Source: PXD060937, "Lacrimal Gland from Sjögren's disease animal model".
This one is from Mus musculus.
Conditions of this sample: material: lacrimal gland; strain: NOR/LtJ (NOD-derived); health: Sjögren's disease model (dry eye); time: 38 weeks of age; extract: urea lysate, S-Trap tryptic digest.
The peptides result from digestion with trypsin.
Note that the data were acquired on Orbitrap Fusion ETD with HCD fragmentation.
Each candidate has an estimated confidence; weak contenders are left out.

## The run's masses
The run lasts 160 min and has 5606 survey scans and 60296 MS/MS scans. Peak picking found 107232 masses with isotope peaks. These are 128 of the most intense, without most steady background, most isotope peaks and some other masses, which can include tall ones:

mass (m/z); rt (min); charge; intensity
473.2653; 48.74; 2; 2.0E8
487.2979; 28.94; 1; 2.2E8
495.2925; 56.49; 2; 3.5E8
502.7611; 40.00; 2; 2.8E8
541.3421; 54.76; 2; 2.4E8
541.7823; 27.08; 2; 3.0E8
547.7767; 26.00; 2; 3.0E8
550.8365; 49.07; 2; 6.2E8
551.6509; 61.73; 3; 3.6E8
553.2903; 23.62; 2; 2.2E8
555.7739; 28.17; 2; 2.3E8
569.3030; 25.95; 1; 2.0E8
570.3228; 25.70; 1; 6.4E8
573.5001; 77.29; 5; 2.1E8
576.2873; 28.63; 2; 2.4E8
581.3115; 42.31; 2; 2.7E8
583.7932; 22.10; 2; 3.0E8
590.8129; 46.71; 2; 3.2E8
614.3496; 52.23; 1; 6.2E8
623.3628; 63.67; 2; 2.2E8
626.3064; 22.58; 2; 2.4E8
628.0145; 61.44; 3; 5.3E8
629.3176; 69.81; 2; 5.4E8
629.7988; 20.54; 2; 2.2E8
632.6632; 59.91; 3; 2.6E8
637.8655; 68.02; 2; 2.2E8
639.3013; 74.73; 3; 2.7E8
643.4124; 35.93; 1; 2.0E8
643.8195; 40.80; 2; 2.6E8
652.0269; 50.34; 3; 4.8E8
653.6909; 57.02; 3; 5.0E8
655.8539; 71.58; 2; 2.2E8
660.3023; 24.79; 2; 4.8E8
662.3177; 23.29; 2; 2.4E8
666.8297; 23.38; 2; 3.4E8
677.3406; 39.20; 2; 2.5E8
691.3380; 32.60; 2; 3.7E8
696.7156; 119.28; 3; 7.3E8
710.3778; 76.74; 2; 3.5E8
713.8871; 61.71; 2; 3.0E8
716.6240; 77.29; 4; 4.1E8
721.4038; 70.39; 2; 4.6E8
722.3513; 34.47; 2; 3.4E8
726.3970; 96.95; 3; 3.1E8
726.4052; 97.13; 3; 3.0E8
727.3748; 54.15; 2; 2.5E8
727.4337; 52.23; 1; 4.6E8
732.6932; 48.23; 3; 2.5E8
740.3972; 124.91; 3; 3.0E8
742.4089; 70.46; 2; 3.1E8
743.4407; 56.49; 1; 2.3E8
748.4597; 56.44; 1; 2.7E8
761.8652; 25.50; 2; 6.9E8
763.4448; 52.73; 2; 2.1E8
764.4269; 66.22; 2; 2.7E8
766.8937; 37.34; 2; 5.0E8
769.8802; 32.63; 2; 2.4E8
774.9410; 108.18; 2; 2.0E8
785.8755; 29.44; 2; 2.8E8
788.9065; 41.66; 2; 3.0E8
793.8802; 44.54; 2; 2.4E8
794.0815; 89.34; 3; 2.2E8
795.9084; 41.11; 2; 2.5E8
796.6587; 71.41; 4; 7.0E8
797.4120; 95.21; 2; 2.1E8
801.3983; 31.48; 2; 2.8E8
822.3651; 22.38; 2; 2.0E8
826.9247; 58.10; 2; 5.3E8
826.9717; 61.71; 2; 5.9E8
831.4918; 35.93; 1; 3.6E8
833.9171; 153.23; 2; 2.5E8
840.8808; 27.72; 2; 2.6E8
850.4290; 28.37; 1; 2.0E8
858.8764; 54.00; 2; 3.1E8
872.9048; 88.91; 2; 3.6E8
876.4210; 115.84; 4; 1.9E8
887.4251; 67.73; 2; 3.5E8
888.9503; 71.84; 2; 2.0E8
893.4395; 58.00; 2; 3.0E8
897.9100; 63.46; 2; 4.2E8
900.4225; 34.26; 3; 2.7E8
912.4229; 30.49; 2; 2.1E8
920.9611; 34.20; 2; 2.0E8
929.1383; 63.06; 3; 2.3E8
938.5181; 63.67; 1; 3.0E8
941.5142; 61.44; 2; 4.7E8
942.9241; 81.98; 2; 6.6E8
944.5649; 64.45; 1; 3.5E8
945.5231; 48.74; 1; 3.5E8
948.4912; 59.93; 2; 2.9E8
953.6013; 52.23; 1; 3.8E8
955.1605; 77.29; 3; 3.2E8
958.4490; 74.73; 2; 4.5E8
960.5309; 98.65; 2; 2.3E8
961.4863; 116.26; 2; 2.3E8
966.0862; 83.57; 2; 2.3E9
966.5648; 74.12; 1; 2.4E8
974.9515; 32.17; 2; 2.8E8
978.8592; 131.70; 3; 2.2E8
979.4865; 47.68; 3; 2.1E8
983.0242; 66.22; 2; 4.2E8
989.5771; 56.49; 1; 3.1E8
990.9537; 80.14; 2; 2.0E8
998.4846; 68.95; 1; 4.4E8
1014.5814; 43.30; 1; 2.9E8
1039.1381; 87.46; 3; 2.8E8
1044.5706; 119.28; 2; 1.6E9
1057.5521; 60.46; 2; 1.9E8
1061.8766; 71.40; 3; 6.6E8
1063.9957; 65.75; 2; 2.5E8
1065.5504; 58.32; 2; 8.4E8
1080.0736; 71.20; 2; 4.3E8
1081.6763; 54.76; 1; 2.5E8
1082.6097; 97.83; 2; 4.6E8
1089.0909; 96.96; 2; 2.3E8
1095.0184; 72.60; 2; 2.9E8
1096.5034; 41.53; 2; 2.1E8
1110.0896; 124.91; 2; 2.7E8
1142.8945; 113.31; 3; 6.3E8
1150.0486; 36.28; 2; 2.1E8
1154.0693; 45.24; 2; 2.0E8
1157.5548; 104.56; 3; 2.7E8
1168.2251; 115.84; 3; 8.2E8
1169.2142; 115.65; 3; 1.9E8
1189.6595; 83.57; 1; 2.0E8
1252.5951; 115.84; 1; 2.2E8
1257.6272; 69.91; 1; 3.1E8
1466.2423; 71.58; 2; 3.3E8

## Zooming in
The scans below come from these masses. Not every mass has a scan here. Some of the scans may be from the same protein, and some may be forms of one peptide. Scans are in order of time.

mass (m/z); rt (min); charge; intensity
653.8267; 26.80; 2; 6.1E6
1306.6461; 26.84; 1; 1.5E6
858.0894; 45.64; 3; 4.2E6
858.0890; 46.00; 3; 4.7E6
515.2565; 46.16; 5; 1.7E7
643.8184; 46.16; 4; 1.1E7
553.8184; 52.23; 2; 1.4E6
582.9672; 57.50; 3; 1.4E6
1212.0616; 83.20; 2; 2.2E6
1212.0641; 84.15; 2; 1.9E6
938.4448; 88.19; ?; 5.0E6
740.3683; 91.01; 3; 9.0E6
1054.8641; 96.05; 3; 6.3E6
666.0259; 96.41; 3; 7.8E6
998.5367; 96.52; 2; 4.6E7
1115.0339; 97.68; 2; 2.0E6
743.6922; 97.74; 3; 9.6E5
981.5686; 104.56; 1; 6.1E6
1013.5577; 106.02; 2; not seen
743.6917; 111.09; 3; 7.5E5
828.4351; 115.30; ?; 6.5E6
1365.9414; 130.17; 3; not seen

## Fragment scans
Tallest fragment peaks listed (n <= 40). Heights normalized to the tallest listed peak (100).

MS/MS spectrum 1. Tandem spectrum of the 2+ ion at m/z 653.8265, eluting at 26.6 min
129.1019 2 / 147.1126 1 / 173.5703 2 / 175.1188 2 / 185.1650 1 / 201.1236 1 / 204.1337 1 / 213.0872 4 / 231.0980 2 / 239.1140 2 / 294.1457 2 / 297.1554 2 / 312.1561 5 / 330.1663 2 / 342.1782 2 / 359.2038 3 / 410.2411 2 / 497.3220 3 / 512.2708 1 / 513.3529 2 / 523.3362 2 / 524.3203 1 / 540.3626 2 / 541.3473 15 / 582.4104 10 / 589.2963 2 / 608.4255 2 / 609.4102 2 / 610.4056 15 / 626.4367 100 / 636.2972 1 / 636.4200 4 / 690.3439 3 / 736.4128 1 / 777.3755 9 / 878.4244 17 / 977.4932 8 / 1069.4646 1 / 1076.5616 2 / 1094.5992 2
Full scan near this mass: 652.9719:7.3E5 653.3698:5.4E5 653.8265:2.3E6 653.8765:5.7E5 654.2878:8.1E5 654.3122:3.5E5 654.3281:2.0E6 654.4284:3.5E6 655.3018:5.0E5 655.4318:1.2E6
Assignments: 175.1188: y1 | 213.0872: b2-H2O | 231.0980: b2 | 312.1561: b3-H2O | 330.1663: b3 | 342.1782: y3-NH3 | 359.2038: y3 | 512.2708: b5-H2O | 589.2963: y5 | 690.3439: y6 | 777.3755: y7 | 878.4244: y8 | 977.4932: y9 | 1076.5616: y10
Ranked matches:
  ETVVTSTTEPSR, confident, 99%

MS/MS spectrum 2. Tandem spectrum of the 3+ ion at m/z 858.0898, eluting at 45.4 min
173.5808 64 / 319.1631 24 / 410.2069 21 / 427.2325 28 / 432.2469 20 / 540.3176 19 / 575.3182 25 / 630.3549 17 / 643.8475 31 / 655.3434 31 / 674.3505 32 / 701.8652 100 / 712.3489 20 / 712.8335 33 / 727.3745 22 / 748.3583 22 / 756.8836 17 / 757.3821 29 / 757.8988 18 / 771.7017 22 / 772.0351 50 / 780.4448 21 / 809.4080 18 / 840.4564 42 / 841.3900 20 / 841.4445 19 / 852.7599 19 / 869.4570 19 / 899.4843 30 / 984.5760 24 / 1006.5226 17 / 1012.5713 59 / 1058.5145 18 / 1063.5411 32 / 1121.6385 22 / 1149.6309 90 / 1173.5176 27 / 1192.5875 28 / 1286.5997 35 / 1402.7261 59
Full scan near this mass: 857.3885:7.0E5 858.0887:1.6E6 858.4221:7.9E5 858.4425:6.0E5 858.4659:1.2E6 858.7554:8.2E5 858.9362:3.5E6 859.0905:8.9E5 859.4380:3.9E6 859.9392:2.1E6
Assignments: 575.3182: b10++ | 643.8475: b11++ | 757.8988: b13++ | 780.4448: y7 | 899.4843: b8 | 984.5760: a9 | 1012.5713: b9 | 1121.6385: a10 | 1149.6309: b10 | 1173.5176: y10 | 1286.5997: y11
Ranked matches:
  TSNRPLMVIHHLDEC[Methylthio]PHSQALK, fairly confident, 90%

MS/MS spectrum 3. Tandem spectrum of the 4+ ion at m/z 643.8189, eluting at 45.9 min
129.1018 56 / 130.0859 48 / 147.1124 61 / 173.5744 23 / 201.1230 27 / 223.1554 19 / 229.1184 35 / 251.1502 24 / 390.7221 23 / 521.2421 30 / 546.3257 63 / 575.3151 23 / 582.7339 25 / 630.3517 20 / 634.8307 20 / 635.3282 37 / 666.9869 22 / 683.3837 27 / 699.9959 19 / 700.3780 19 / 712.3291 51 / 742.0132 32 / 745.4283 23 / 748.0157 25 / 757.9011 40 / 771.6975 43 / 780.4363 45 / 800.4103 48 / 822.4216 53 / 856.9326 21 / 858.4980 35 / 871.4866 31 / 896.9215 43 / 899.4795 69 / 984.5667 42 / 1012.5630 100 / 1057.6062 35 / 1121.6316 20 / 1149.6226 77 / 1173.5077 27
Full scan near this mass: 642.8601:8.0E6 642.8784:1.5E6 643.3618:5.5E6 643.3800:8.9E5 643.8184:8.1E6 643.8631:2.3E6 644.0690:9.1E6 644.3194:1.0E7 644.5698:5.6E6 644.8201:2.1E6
The same neutral mass as scan 2, in a different charge state and at about the same time. The peaks in common include that scan's b8, b9, b10, b10++, b13++, y7 and y10.
Assignments: 129.1018: y1-H2O | 130.0859: y1-NH3 | 147.1124: y1 | 201.1230: internal-LD-CO | 223.1554: internal-IH-CO | 229.1184: internal-LD | 251.1502: internal-IH | 390.7221: y7++ | 546.3257: y5 | 575.3151: b10++ | 635.3282: b11-NH3++ | 683.3837: y6 | 712.3291: y12++ | 748.0157: b19+++ | 757.9011: b13++ | 771.6975: b20+++ | 780.4363: y7 | 800.4103: b7 | 822.4216: b14++ | 871.4866: a8 | 896.9215: b15++ | 899.4795: b8 | 984.5667: a9 | 1012.5630: b9 | 1121.6316: a10 | 1149.6226: b10 | 1173.5077: y10
Ranked matches:
  TSNRPLMVIHHLDEC[Methylthio]PHSQALK, confident, 99%

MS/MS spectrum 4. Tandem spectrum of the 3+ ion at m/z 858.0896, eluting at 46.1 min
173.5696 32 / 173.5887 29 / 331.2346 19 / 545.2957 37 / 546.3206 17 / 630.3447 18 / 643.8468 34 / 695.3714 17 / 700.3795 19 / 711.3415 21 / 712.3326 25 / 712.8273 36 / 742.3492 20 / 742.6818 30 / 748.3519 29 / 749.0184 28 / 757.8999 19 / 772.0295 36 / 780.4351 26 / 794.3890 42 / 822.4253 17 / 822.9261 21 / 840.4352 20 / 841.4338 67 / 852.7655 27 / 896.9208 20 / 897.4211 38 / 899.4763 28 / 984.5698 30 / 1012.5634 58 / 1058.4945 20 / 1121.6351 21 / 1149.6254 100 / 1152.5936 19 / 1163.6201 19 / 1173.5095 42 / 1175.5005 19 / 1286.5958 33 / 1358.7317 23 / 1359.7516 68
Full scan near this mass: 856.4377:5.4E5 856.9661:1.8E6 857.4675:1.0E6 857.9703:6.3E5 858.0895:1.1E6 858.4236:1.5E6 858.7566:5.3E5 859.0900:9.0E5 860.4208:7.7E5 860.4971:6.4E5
Same neutral mass as scan 3, at another charge and at about the same time. The peaks in common include scan 3's b10, b13++, b14++, b15++, y5, y7, y10 and y12++.
Assignments: 331.2346: y3 | 546.3206: y5 | 643.8468: b11++ | 700.3795: b12++ | 712.3326: y12++ | 757.8999: b13++ | 780.4351: y7 | 822.4253: b14++ | 822.9261: b14++ iso1 | 896.9208: b15++ | 897.4211: b15++ iso1 | 899.4763: b8 | 984.5698: a9 | 1012.5634: b9 | 1058.4945: y9 | 1121.6351: a10 | 1149.6254: b10 | 1173.5095: y10 | 1286.5958: y11
Ranked matches:
  TSNRPLMVIHHLDEC[Methylthio]PHSQALK, fairly confident, 90%

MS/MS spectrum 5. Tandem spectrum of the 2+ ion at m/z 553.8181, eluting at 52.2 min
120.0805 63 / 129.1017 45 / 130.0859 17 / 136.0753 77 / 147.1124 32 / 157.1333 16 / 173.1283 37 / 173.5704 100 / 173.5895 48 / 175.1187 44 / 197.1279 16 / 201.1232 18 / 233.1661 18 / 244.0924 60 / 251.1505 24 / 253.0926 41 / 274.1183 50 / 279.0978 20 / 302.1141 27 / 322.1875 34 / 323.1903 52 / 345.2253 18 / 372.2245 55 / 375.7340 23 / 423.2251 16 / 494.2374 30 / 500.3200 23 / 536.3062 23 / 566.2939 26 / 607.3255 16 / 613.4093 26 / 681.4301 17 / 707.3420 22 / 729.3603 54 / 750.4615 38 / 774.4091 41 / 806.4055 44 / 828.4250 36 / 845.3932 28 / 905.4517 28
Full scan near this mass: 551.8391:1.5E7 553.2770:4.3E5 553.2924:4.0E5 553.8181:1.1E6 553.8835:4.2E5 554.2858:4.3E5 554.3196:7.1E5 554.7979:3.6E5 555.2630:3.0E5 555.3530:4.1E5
Assignments: 129.1017: y1-H2O | 130.0859: y1-NH3 | 147.1124: y1 | 201.1232: y2-NH3 | 244.0924: b2 | 372.2245: y4 | 375.7340: y7++ | 494.2374: b4 | 500.3200: y5 | 607.3255: b5 | 613.4093: y6 | 750.4615: y7
Ranked matches:
  DQIHIKPGAK, confident, 99%

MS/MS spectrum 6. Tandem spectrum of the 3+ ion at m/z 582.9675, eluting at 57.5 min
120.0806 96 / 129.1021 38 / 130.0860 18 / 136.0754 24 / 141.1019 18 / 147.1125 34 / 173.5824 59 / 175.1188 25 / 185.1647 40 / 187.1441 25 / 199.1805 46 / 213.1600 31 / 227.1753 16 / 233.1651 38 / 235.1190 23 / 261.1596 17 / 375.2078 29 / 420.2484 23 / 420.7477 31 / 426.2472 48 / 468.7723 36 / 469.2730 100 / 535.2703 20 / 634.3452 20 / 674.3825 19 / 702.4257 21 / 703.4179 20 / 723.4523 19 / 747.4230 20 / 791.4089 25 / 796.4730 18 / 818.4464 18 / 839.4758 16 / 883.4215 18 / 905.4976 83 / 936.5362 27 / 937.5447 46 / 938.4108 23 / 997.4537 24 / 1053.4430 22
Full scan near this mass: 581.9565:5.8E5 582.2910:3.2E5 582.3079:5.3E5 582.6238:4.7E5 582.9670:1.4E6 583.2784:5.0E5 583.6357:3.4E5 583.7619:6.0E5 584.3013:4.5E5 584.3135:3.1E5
Assignments: 129.1021: y1-H2O | 130.0860: y1-NH3 | 147.1125: y1 | 185.1647: a2 | 213.1600: b2 | 997.4537: y9
Ranked matches:
  VIVVGNPANTNC[Methylthio]LTASK, tentative, 60%

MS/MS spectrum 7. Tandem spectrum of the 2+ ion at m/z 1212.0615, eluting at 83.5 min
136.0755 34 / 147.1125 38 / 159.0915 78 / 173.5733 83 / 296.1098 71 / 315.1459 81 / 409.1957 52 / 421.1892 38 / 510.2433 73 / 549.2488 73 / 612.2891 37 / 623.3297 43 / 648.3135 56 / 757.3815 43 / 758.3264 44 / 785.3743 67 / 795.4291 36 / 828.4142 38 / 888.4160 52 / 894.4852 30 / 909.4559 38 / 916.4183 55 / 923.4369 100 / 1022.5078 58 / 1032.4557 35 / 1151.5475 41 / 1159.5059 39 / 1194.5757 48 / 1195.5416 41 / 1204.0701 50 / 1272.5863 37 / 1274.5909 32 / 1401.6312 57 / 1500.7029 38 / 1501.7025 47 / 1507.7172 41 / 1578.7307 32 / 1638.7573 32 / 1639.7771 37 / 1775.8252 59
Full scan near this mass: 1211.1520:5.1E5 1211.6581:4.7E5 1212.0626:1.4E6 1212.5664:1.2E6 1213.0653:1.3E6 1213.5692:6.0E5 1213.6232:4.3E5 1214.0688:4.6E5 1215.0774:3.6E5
Assignments: 136.0755: imm Y | 147.1125: y1 | 159.0915: imm W | 296.1098: y2 | 315.1459: internal-WQ | 409.1957: y3 | 421.1892: b3 | 510.2433: y4 | 549.2488: b4 | 623.3297: y5 | 648.3135: b5 | 757.3815: a6 | 785.3743: b6 | 888.4160: y15++ | 916.4183: b7 | 923.4369: y8 | 1022.5078: y9 | 1151.5475: y10 | 1159.5059: b9 | 1272.5863: b10 | 1401.6312: b11 | 1500.7029: b12 | 1501.7025: b12 iso1 | 1507.7172: y13 | 1638.7573: y14 | 1775.8252: y15
Ranked matches:
  AYWQVHMDQLEVGNELTLC[Methylthio]K, confident, 99%

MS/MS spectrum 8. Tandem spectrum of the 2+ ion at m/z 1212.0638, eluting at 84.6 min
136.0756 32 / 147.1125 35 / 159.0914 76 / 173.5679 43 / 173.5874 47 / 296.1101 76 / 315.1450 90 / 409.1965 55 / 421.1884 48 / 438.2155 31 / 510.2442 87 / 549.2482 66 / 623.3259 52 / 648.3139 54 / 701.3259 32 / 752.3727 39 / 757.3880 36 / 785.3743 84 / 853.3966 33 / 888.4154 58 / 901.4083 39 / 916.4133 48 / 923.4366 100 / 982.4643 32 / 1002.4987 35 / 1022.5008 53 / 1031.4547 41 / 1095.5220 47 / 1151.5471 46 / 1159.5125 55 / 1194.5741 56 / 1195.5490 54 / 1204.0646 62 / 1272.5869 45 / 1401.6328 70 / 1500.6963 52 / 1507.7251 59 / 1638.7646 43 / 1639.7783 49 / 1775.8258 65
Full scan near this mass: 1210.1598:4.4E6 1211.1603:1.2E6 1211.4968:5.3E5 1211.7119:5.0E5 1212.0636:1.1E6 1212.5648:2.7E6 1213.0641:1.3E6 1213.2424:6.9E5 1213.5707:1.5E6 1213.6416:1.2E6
Same precursor as scan 7. Recurring here: that scan's y5, y8, y9, y10, y13, y14, y15 and y15++.
Assignments: 136.0756: imm Y | 147.1125: y1 | 159.0914: imm W | 296.1101: y2 | 315.1450: internal-WQ | 409.1965: y3 | 421.1884: b3 | 510.2442: y4 | 549.2482: b4 | 623.3259: y5 | 648.3139: b5 | 701.3259: b11++ | 752.3727: y6 | 785.3743: b6 | 888.4154: y15++ | 916.4133: b7 | 923.4366: y8 | 1022.5008: y9 | 1031.4547: b8 | 1151.5471: y10 | 1159.5125: b9 | 1272.5869: b10 | 1401.6328: b11 | 1500.6963: b12 | 1507.7251: y13 | 1638.7646: y14 | 1639.7783: y14 iso1 | 1775.8258: y15
Ranked matches:
  AYWQVHMDQLEVGNELTLC[Methylthio]K, confident, 99%

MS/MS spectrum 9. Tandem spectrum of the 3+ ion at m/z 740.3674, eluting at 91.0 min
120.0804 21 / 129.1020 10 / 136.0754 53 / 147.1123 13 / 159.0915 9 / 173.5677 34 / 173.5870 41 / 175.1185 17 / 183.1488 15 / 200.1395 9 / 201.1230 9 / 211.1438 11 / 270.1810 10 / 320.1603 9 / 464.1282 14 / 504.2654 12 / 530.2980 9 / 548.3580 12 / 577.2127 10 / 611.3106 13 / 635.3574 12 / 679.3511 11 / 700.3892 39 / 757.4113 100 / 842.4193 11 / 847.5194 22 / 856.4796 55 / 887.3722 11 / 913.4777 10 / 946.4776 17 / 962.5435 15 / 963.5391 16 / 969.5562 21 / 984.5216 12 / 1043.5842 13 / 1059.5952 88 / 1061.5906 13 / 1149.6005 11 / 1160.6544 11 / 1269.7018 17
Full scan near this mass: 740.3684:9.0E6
Assignments: 129.1020: y1-H2O | 147.1123: y1 | 270.1810: internal-LVG | 464.1282: b5 | 504.2654: y4 | 577.2127: b6 | 700.3892: y6 | 757.4113: y7 | 856.4796: y8 | 969.5562: y9
Ranked matches:
  GGC[Methylthio]EAIVDTGTSLLVGPVEEVK, fairly confident, 90%
Further peaks fit a co-eluting peptide: VGYTPDWIFLLR/2 at m/z 740.40, with 175.1185: y1 | 320.1603: b3 | 548.3580: y4 | 847.5194: y6 | 962.5435: y7 | 1059.5952: y8 | 1160.6544: y9

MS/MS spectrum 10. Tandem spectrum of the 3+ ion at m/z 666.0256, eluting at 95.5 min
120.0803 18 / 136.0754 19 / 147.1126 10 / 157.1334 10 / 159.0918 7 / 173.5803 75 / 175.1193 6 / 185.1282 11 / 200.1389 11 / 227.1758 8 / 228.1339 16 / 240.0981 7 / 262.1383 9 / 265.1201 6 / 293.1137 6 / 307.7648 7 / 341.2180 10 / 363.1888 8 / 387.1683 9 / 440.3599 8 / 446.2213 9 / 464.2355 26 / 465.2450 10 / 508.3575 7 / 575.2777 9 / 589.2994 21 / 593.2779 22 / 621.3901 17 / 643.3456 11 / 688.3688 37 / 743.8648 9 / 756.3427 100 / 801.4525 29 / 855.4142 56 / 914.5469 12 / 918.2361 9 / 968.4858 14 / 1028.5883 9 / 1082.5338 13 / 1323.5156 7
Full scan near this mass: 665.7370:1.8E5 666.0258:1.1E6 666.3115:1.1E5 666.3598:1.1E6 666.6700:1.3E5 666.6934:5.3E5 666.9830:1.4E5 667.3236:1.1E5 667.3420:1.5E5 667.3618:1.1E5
Assignments: 120.0803: imm F | 136.0754: imm Y | 147.1126: y1 | 157.1334: a2 | 185.1282: b2 | 200.1389: internal-LN-CO | 227.1758: internal-LL | 228.1339: internal-LN | 262.1383: y2 | 265.1201: internal-YE-CO | 293.1137: internal-YE | 341.2180: internal-LLN | 363.1888: y3 | 446.2213: y4-H2O | 464.2355: y4 | 575.2777: y5-H2O | 589.2994: b5 | 593.2779: y5 | 688.3688: b6 | 756.3427: y6 | 801.4525: b7 | 855.4142: y7 | 914.5469: b8 | 968.4858: y8 | 1028.5883: b9 | 1082.5338: y9
Ranked matches:
  LAEQFVLLNLVYETTDK, confident, 99%

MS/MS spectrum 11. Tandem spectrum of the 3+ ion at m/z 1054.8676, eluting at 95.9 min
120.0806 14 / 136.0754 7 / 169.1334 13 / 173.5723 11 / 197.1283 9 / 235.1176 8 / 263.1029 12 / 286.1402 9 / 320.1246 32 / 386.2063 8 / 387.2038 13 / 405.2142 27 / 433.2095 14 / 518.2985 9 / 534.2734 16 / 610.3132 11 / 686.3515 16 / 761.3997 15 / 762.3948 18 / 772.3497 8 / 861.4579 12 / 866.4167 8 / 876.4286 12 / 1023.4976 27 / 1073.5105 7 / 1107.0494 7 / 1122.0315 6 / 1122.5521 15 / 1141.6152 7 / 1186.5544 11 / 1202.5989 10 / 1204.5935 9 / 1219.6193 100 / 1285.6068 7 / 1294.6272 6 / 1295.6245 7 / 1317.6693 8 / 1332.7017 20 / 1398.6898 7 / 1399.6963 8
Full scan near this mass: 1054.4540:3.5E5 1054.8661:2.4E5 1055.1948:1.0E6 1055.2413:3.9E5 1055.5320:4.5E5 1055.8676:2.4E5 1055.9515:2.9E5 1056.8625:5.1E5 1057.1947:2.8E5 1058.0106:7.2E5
Assignments: 120.0806: imm F | 136.0754: imm Y | 169.1334: internal-PV-CO | 197.1283: internal-PV | 235.1176: internal-PH | 263.1029: b2 | 286.1402: internal-DGI | 320.1246: b3 | 386.2063: y3-NH3 | 405.2142: a4 | 433.2095: b4 | 534.2734: y4 | 610.3132: y10++ | 686.3515: b7-CH4SO | 761.3997: y6 | 866.4167: b16++ | 876.4286: y7 | 1023.4976: y8 | 1202.5989: y10-NH3 | 1219.6193: y10 | 1332.7017: y11
Ranked matches:
  FDGILGM[Oxidation]GYPHISVNNVLPVFDNLMQQK, fairly confident, 90%

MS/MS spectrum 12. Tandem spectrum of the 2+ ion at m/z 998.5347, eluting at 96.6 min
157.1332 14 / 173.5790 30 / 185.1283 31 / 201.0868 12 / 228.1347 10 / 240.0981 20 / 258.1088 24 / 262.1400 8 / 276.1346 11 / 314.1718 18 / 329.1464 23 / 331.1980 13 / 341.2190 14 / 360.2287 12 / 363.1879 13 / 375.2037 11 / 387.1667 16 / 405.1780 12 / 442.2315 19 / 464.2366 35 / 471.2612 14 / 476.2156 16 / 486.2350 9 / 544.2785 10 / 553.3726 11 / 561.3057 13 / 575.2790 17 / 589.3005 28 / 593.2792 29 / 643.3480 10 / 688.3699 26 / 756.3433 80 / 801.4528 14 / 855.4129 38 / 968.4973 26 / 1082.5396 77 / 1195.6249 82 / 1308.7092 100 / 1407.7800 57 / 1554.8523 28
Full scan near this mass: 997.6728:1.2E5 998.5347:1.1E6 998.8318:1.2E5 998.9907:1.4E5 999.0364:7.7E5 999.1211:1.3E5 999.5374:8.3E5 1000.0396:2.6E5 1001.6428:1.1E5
The same neutral mass as scan 10, in a different charge state. Recurring here: that scan's y2, y3, y4, y5, y6, y7, y8 and y9.
Assignments: 157.1332: a2 | 185.1283: b2 | 201.0868: internal-AE | 228.1347: internal-LN | 240.0981: internal-EQ-H2O | 258.1088: internal-EQ | 262.1400: y2 | 276.1346: internal-QF | 314.1718: b3 | 329.1464: internal-AEQ | 341.2190: internal-LLN | 360.2287: internal-FVL | 363.1879: y3 | 375.2037: internal-QFV | 387.1667: internal-EQF-H2O | 405.1780: internal-EQF | 442.2315: b4 | 464.2366: y4 | 476.2156: internal-AEQF | 561.3057: a5 | 589.3005: b5 | 593.2792: y5 | 688.3699: b6 | 756.3433: y6 | 801.4528: b7 | 855.4129: y7 | 968.4973: y8 | 1082.5396: y9 | 1195.6249: y10 | 1308.7092: y11 | 1407.7800: y12 | 1554.8523: y13
Ranked matches:
  LAEQFVLLNLVYETTDK, confident, 99%

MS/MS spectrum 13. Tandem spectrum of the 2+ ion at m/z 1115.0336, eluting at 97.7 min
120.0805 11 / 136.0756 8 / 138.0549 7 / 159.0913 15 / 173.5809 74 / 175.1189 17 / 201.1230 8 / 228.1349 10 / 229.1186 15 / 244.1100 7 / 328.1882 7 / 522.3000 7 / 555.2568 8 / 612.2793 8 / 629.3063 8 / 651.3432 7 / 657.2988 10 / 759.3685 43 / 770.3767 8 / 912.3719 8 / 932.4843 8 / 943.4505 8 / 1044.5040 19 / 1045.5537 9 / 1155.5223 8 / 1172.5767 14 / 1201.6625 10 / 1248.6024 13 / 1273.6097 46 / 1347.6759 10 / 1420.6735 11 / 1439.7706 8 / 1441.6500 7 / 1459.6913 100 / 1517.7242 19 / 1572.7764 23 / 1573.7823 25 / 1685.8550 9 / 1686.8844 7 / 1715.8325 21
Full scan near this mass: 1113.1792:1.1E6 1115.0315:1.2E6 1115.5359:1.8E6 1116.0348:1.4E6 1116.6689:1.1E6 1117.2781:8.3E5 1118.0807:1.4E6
Assignments: 136.0756: imm Y | 159.0913: imm W | 175.1189: y1 | 244.1100: b2 | 522.3000: y4 | 629.3063: a6 | 651.3432: y5 | 657.2988: b6 | 770.3767: b7 | 943.4505: y7 | 1044.5040: y8 | 1155.5223: y9-NH3 | 1172.5767: y9 | 1273.6097: y10 | 1441.6500: y11-H2O | 1459.6913: y11 | 1572.7764: y12 | 1573.7823: y12 iso1 | 1685.8550: y13
Ranked matches:
  GWGDQLIWTQTYEEALYR, confident, 99%

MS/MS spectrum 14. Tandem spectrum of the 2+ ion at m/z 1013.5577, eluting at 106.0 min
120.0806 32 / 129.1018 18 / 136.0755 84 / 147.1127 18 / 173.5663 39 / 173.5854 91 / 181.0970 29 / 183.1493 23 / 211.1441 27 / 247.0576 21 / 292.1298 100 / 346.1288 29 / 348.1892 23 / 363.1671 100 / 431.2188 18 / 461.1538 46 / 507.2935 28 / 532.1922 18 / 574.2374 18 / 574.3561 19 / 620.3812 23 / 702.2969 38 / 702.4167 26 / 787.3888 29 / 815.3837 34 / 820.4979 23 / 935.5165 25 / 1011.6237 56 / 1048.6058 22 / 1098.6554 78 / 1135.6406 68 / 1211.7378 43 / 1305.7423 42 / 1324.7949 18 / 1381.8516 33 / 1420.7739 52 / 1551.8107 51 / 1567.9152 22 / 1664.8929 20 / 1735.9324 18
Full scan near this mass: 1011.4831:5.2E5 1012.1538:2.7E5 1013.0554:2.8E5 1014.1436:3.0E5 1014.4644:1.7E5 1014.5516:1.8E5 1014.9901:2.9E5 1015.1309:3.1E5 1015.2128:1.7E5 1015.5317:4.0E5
Assignments: 129.1018: y1-H2O | 147.1127: y1 | 183.1493: a2 | 211.1441: b2 | 346.1288: internal-PC[Methylthio]V | 348.1892: y3 | 461.1538: internal-PC[Methylthio]VD | 532.1922: internal-PC[Methylthio]VDA | 574.2374: b5 | 574.3561: y5 | 702.2969: b7 | 702.4167: y6 | 787.3888: a8 | 815.3837: b8 | 1011.6237: y9 | 1098.6554: y10 | 1211.7378: y11 | 1381.8516: y13 | 1567.9152: y15
Ranked matches:
  IPC[Methylthio]VDAGLISPLVQLLNSK, confident, 99%

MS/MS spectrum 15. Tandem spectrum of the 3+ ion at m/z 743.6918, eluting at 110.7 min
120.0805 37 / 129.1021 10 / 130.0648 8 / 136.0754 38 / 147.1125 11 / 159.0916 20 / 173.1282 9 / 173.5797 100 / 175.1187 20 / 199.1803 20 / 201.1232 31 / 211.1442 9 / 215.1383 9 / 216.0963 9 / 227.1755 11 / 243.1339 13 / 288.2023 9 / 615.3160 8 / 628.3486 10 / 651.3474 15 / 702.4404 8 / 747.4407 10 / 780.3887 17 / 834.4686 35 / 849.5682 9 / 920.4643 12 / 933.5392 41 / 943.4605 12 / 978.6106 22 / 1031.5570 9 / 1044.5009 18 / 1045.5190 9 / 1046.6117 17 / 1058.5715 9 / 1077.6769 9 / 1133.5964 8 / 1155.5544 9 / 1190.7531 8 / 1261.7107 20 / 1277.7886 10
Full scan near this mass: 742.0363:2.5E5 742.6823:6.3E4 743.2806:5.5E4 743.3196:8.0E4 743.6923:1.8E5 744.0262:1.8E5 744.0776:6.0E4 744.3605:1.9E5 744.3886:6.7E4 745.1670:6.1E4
The same neutral mass as scan 13, in a different charge state, but 13 min later. The peaks in common include that scan's y1, y5, y7 and y8.
Assignments: 136.0754: imm Y | 159.0916: imm W | 175.1187: y1 | 651.3474: y5 | 780.3887: y6 | 943.4605: y7 | 1044.5009: y8
Ranked matches:
  GWGDQLIWTQTYEEALYR, fairly confident, 90%

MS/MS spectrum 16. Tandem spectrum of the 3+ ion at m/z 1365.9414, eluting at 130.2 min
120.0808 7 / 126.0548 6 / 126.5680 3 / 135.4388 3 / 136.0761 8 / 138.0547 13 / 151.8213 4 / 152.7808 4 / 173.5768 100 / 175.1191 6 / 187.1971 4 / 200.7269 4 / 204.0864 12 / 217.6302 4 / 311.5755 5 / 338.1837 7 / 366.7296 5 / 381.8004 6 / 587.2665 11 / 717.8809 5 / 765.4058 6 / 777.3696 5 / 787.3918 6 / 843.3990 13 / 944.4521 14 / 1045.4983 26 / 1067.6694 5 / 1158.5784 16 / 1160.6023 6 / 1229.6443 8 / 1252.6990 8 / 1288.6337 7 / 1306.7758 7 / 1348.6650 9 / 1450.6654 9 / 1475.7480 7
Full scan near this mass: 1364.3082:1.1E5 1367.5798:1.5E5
Assignments: 120.0808: imm F | 136.0761: imm Y | 175.1191: y1 | 338.1837: y2 | 587.2665: b5 | 787.3918: b7 | 843.3990: y6 | 944.4521: y7 | 1045.4983: y8 | 1158.5784: y9 | 1450.6654: y11
Ranked matches:
  SLEQEISFDFGPSGEFAYLYSQC[Methylthio]YELTTNEYVYR as its M+1 isotope, fairly confident, 90%

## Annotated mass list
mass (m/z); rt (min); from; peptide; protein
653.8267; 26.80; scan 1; ETVVTSTTEPSR; Prkcsh
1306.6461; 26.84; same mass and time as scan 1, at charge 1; ETVVTSTTEPSR; Prkcsh
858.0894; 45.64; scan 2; TSNRPLMVIHHLDEC[Methylthio]PHSQALK; Agr2
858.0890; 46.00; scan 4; TSNRPLMVIHHLDEC[Methylthio]PHSQALK; Agr2
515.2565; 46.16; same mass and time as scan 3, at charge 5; TSNRPLMVIHHLDEC[Methylthio]PHSQALK; Agr2
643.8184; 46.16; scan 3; TSNRPLMVIHHLDEC[Methylthio]PHSQALK; Agr2
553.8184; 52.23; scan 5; DQIHIKPGAK; Fbl
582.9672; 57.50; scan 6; VIVVGNPANTNC[Methylthio]LTASK (uncertain); Mdh1, if the peptide is right
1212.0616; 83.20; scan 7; AYWQVHMDQLEVGNELTLC[Methylthio]K; Ctsd
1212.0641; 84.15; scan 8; AYWQVHMDQLEVGNELTLC[Methylthio]K; Ctsd
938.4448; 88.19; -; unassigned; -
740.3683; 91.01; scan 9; GGC[Methylthio]EAIVDTGTSLLVGPVEEVK; Ctsd
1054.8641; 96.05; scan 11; FDGILGM[Oxidation]GYPHISVNNVLPVFDNLMQQK; Ctsd
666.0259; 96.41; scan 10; LAEQFVLLNLVYETTDK; Agr2
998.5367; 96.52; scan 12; LAEQFVLLNLVYETTDK; Agr2
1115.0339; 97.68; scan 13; GWGDQLIWTQTYEEALYR; Agr2
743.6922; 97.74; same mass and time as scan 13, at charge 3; GWGDQLIWTQTYEEALYR; Agr2
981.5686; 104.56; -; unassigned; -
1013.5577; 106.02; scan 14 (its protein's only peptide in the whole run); IPC[Methylthio]VDAGLISPLVQLLNSK; Rap1gds1 (rests on one peptide)
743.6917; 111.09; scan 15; GWGDQLIWTQTYEEALYR; Agr2
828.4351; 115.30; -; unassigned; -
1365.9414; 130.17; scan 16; SLEQEISFDFGPSGEFAYLYSQC[Methylthio]YELTTNEYVYR as its M+1 isotope; Prkcsh

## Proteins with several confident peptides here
- Scans 1 and 16: 2 peptides of Glucosidase 2 subunit beta (Prkcsh, O08795). These scans cover residues 386-419 and 481-492 of its 521 residues.
- Scans 2, 3, 4, 10, 12, 13 and 15: 3 peptides of Anterior gradient protein 2 homolog (Agr2, O88312). These scans cover residues 47-64, 67-88 and 100-116 of its 175 residues.
- Scans 7, 8, 9 and 11: 3 peptides of Cathepsin D (Ctsd, P18242). These scans cover residues 193-220 and 266-307 of its 410 residues.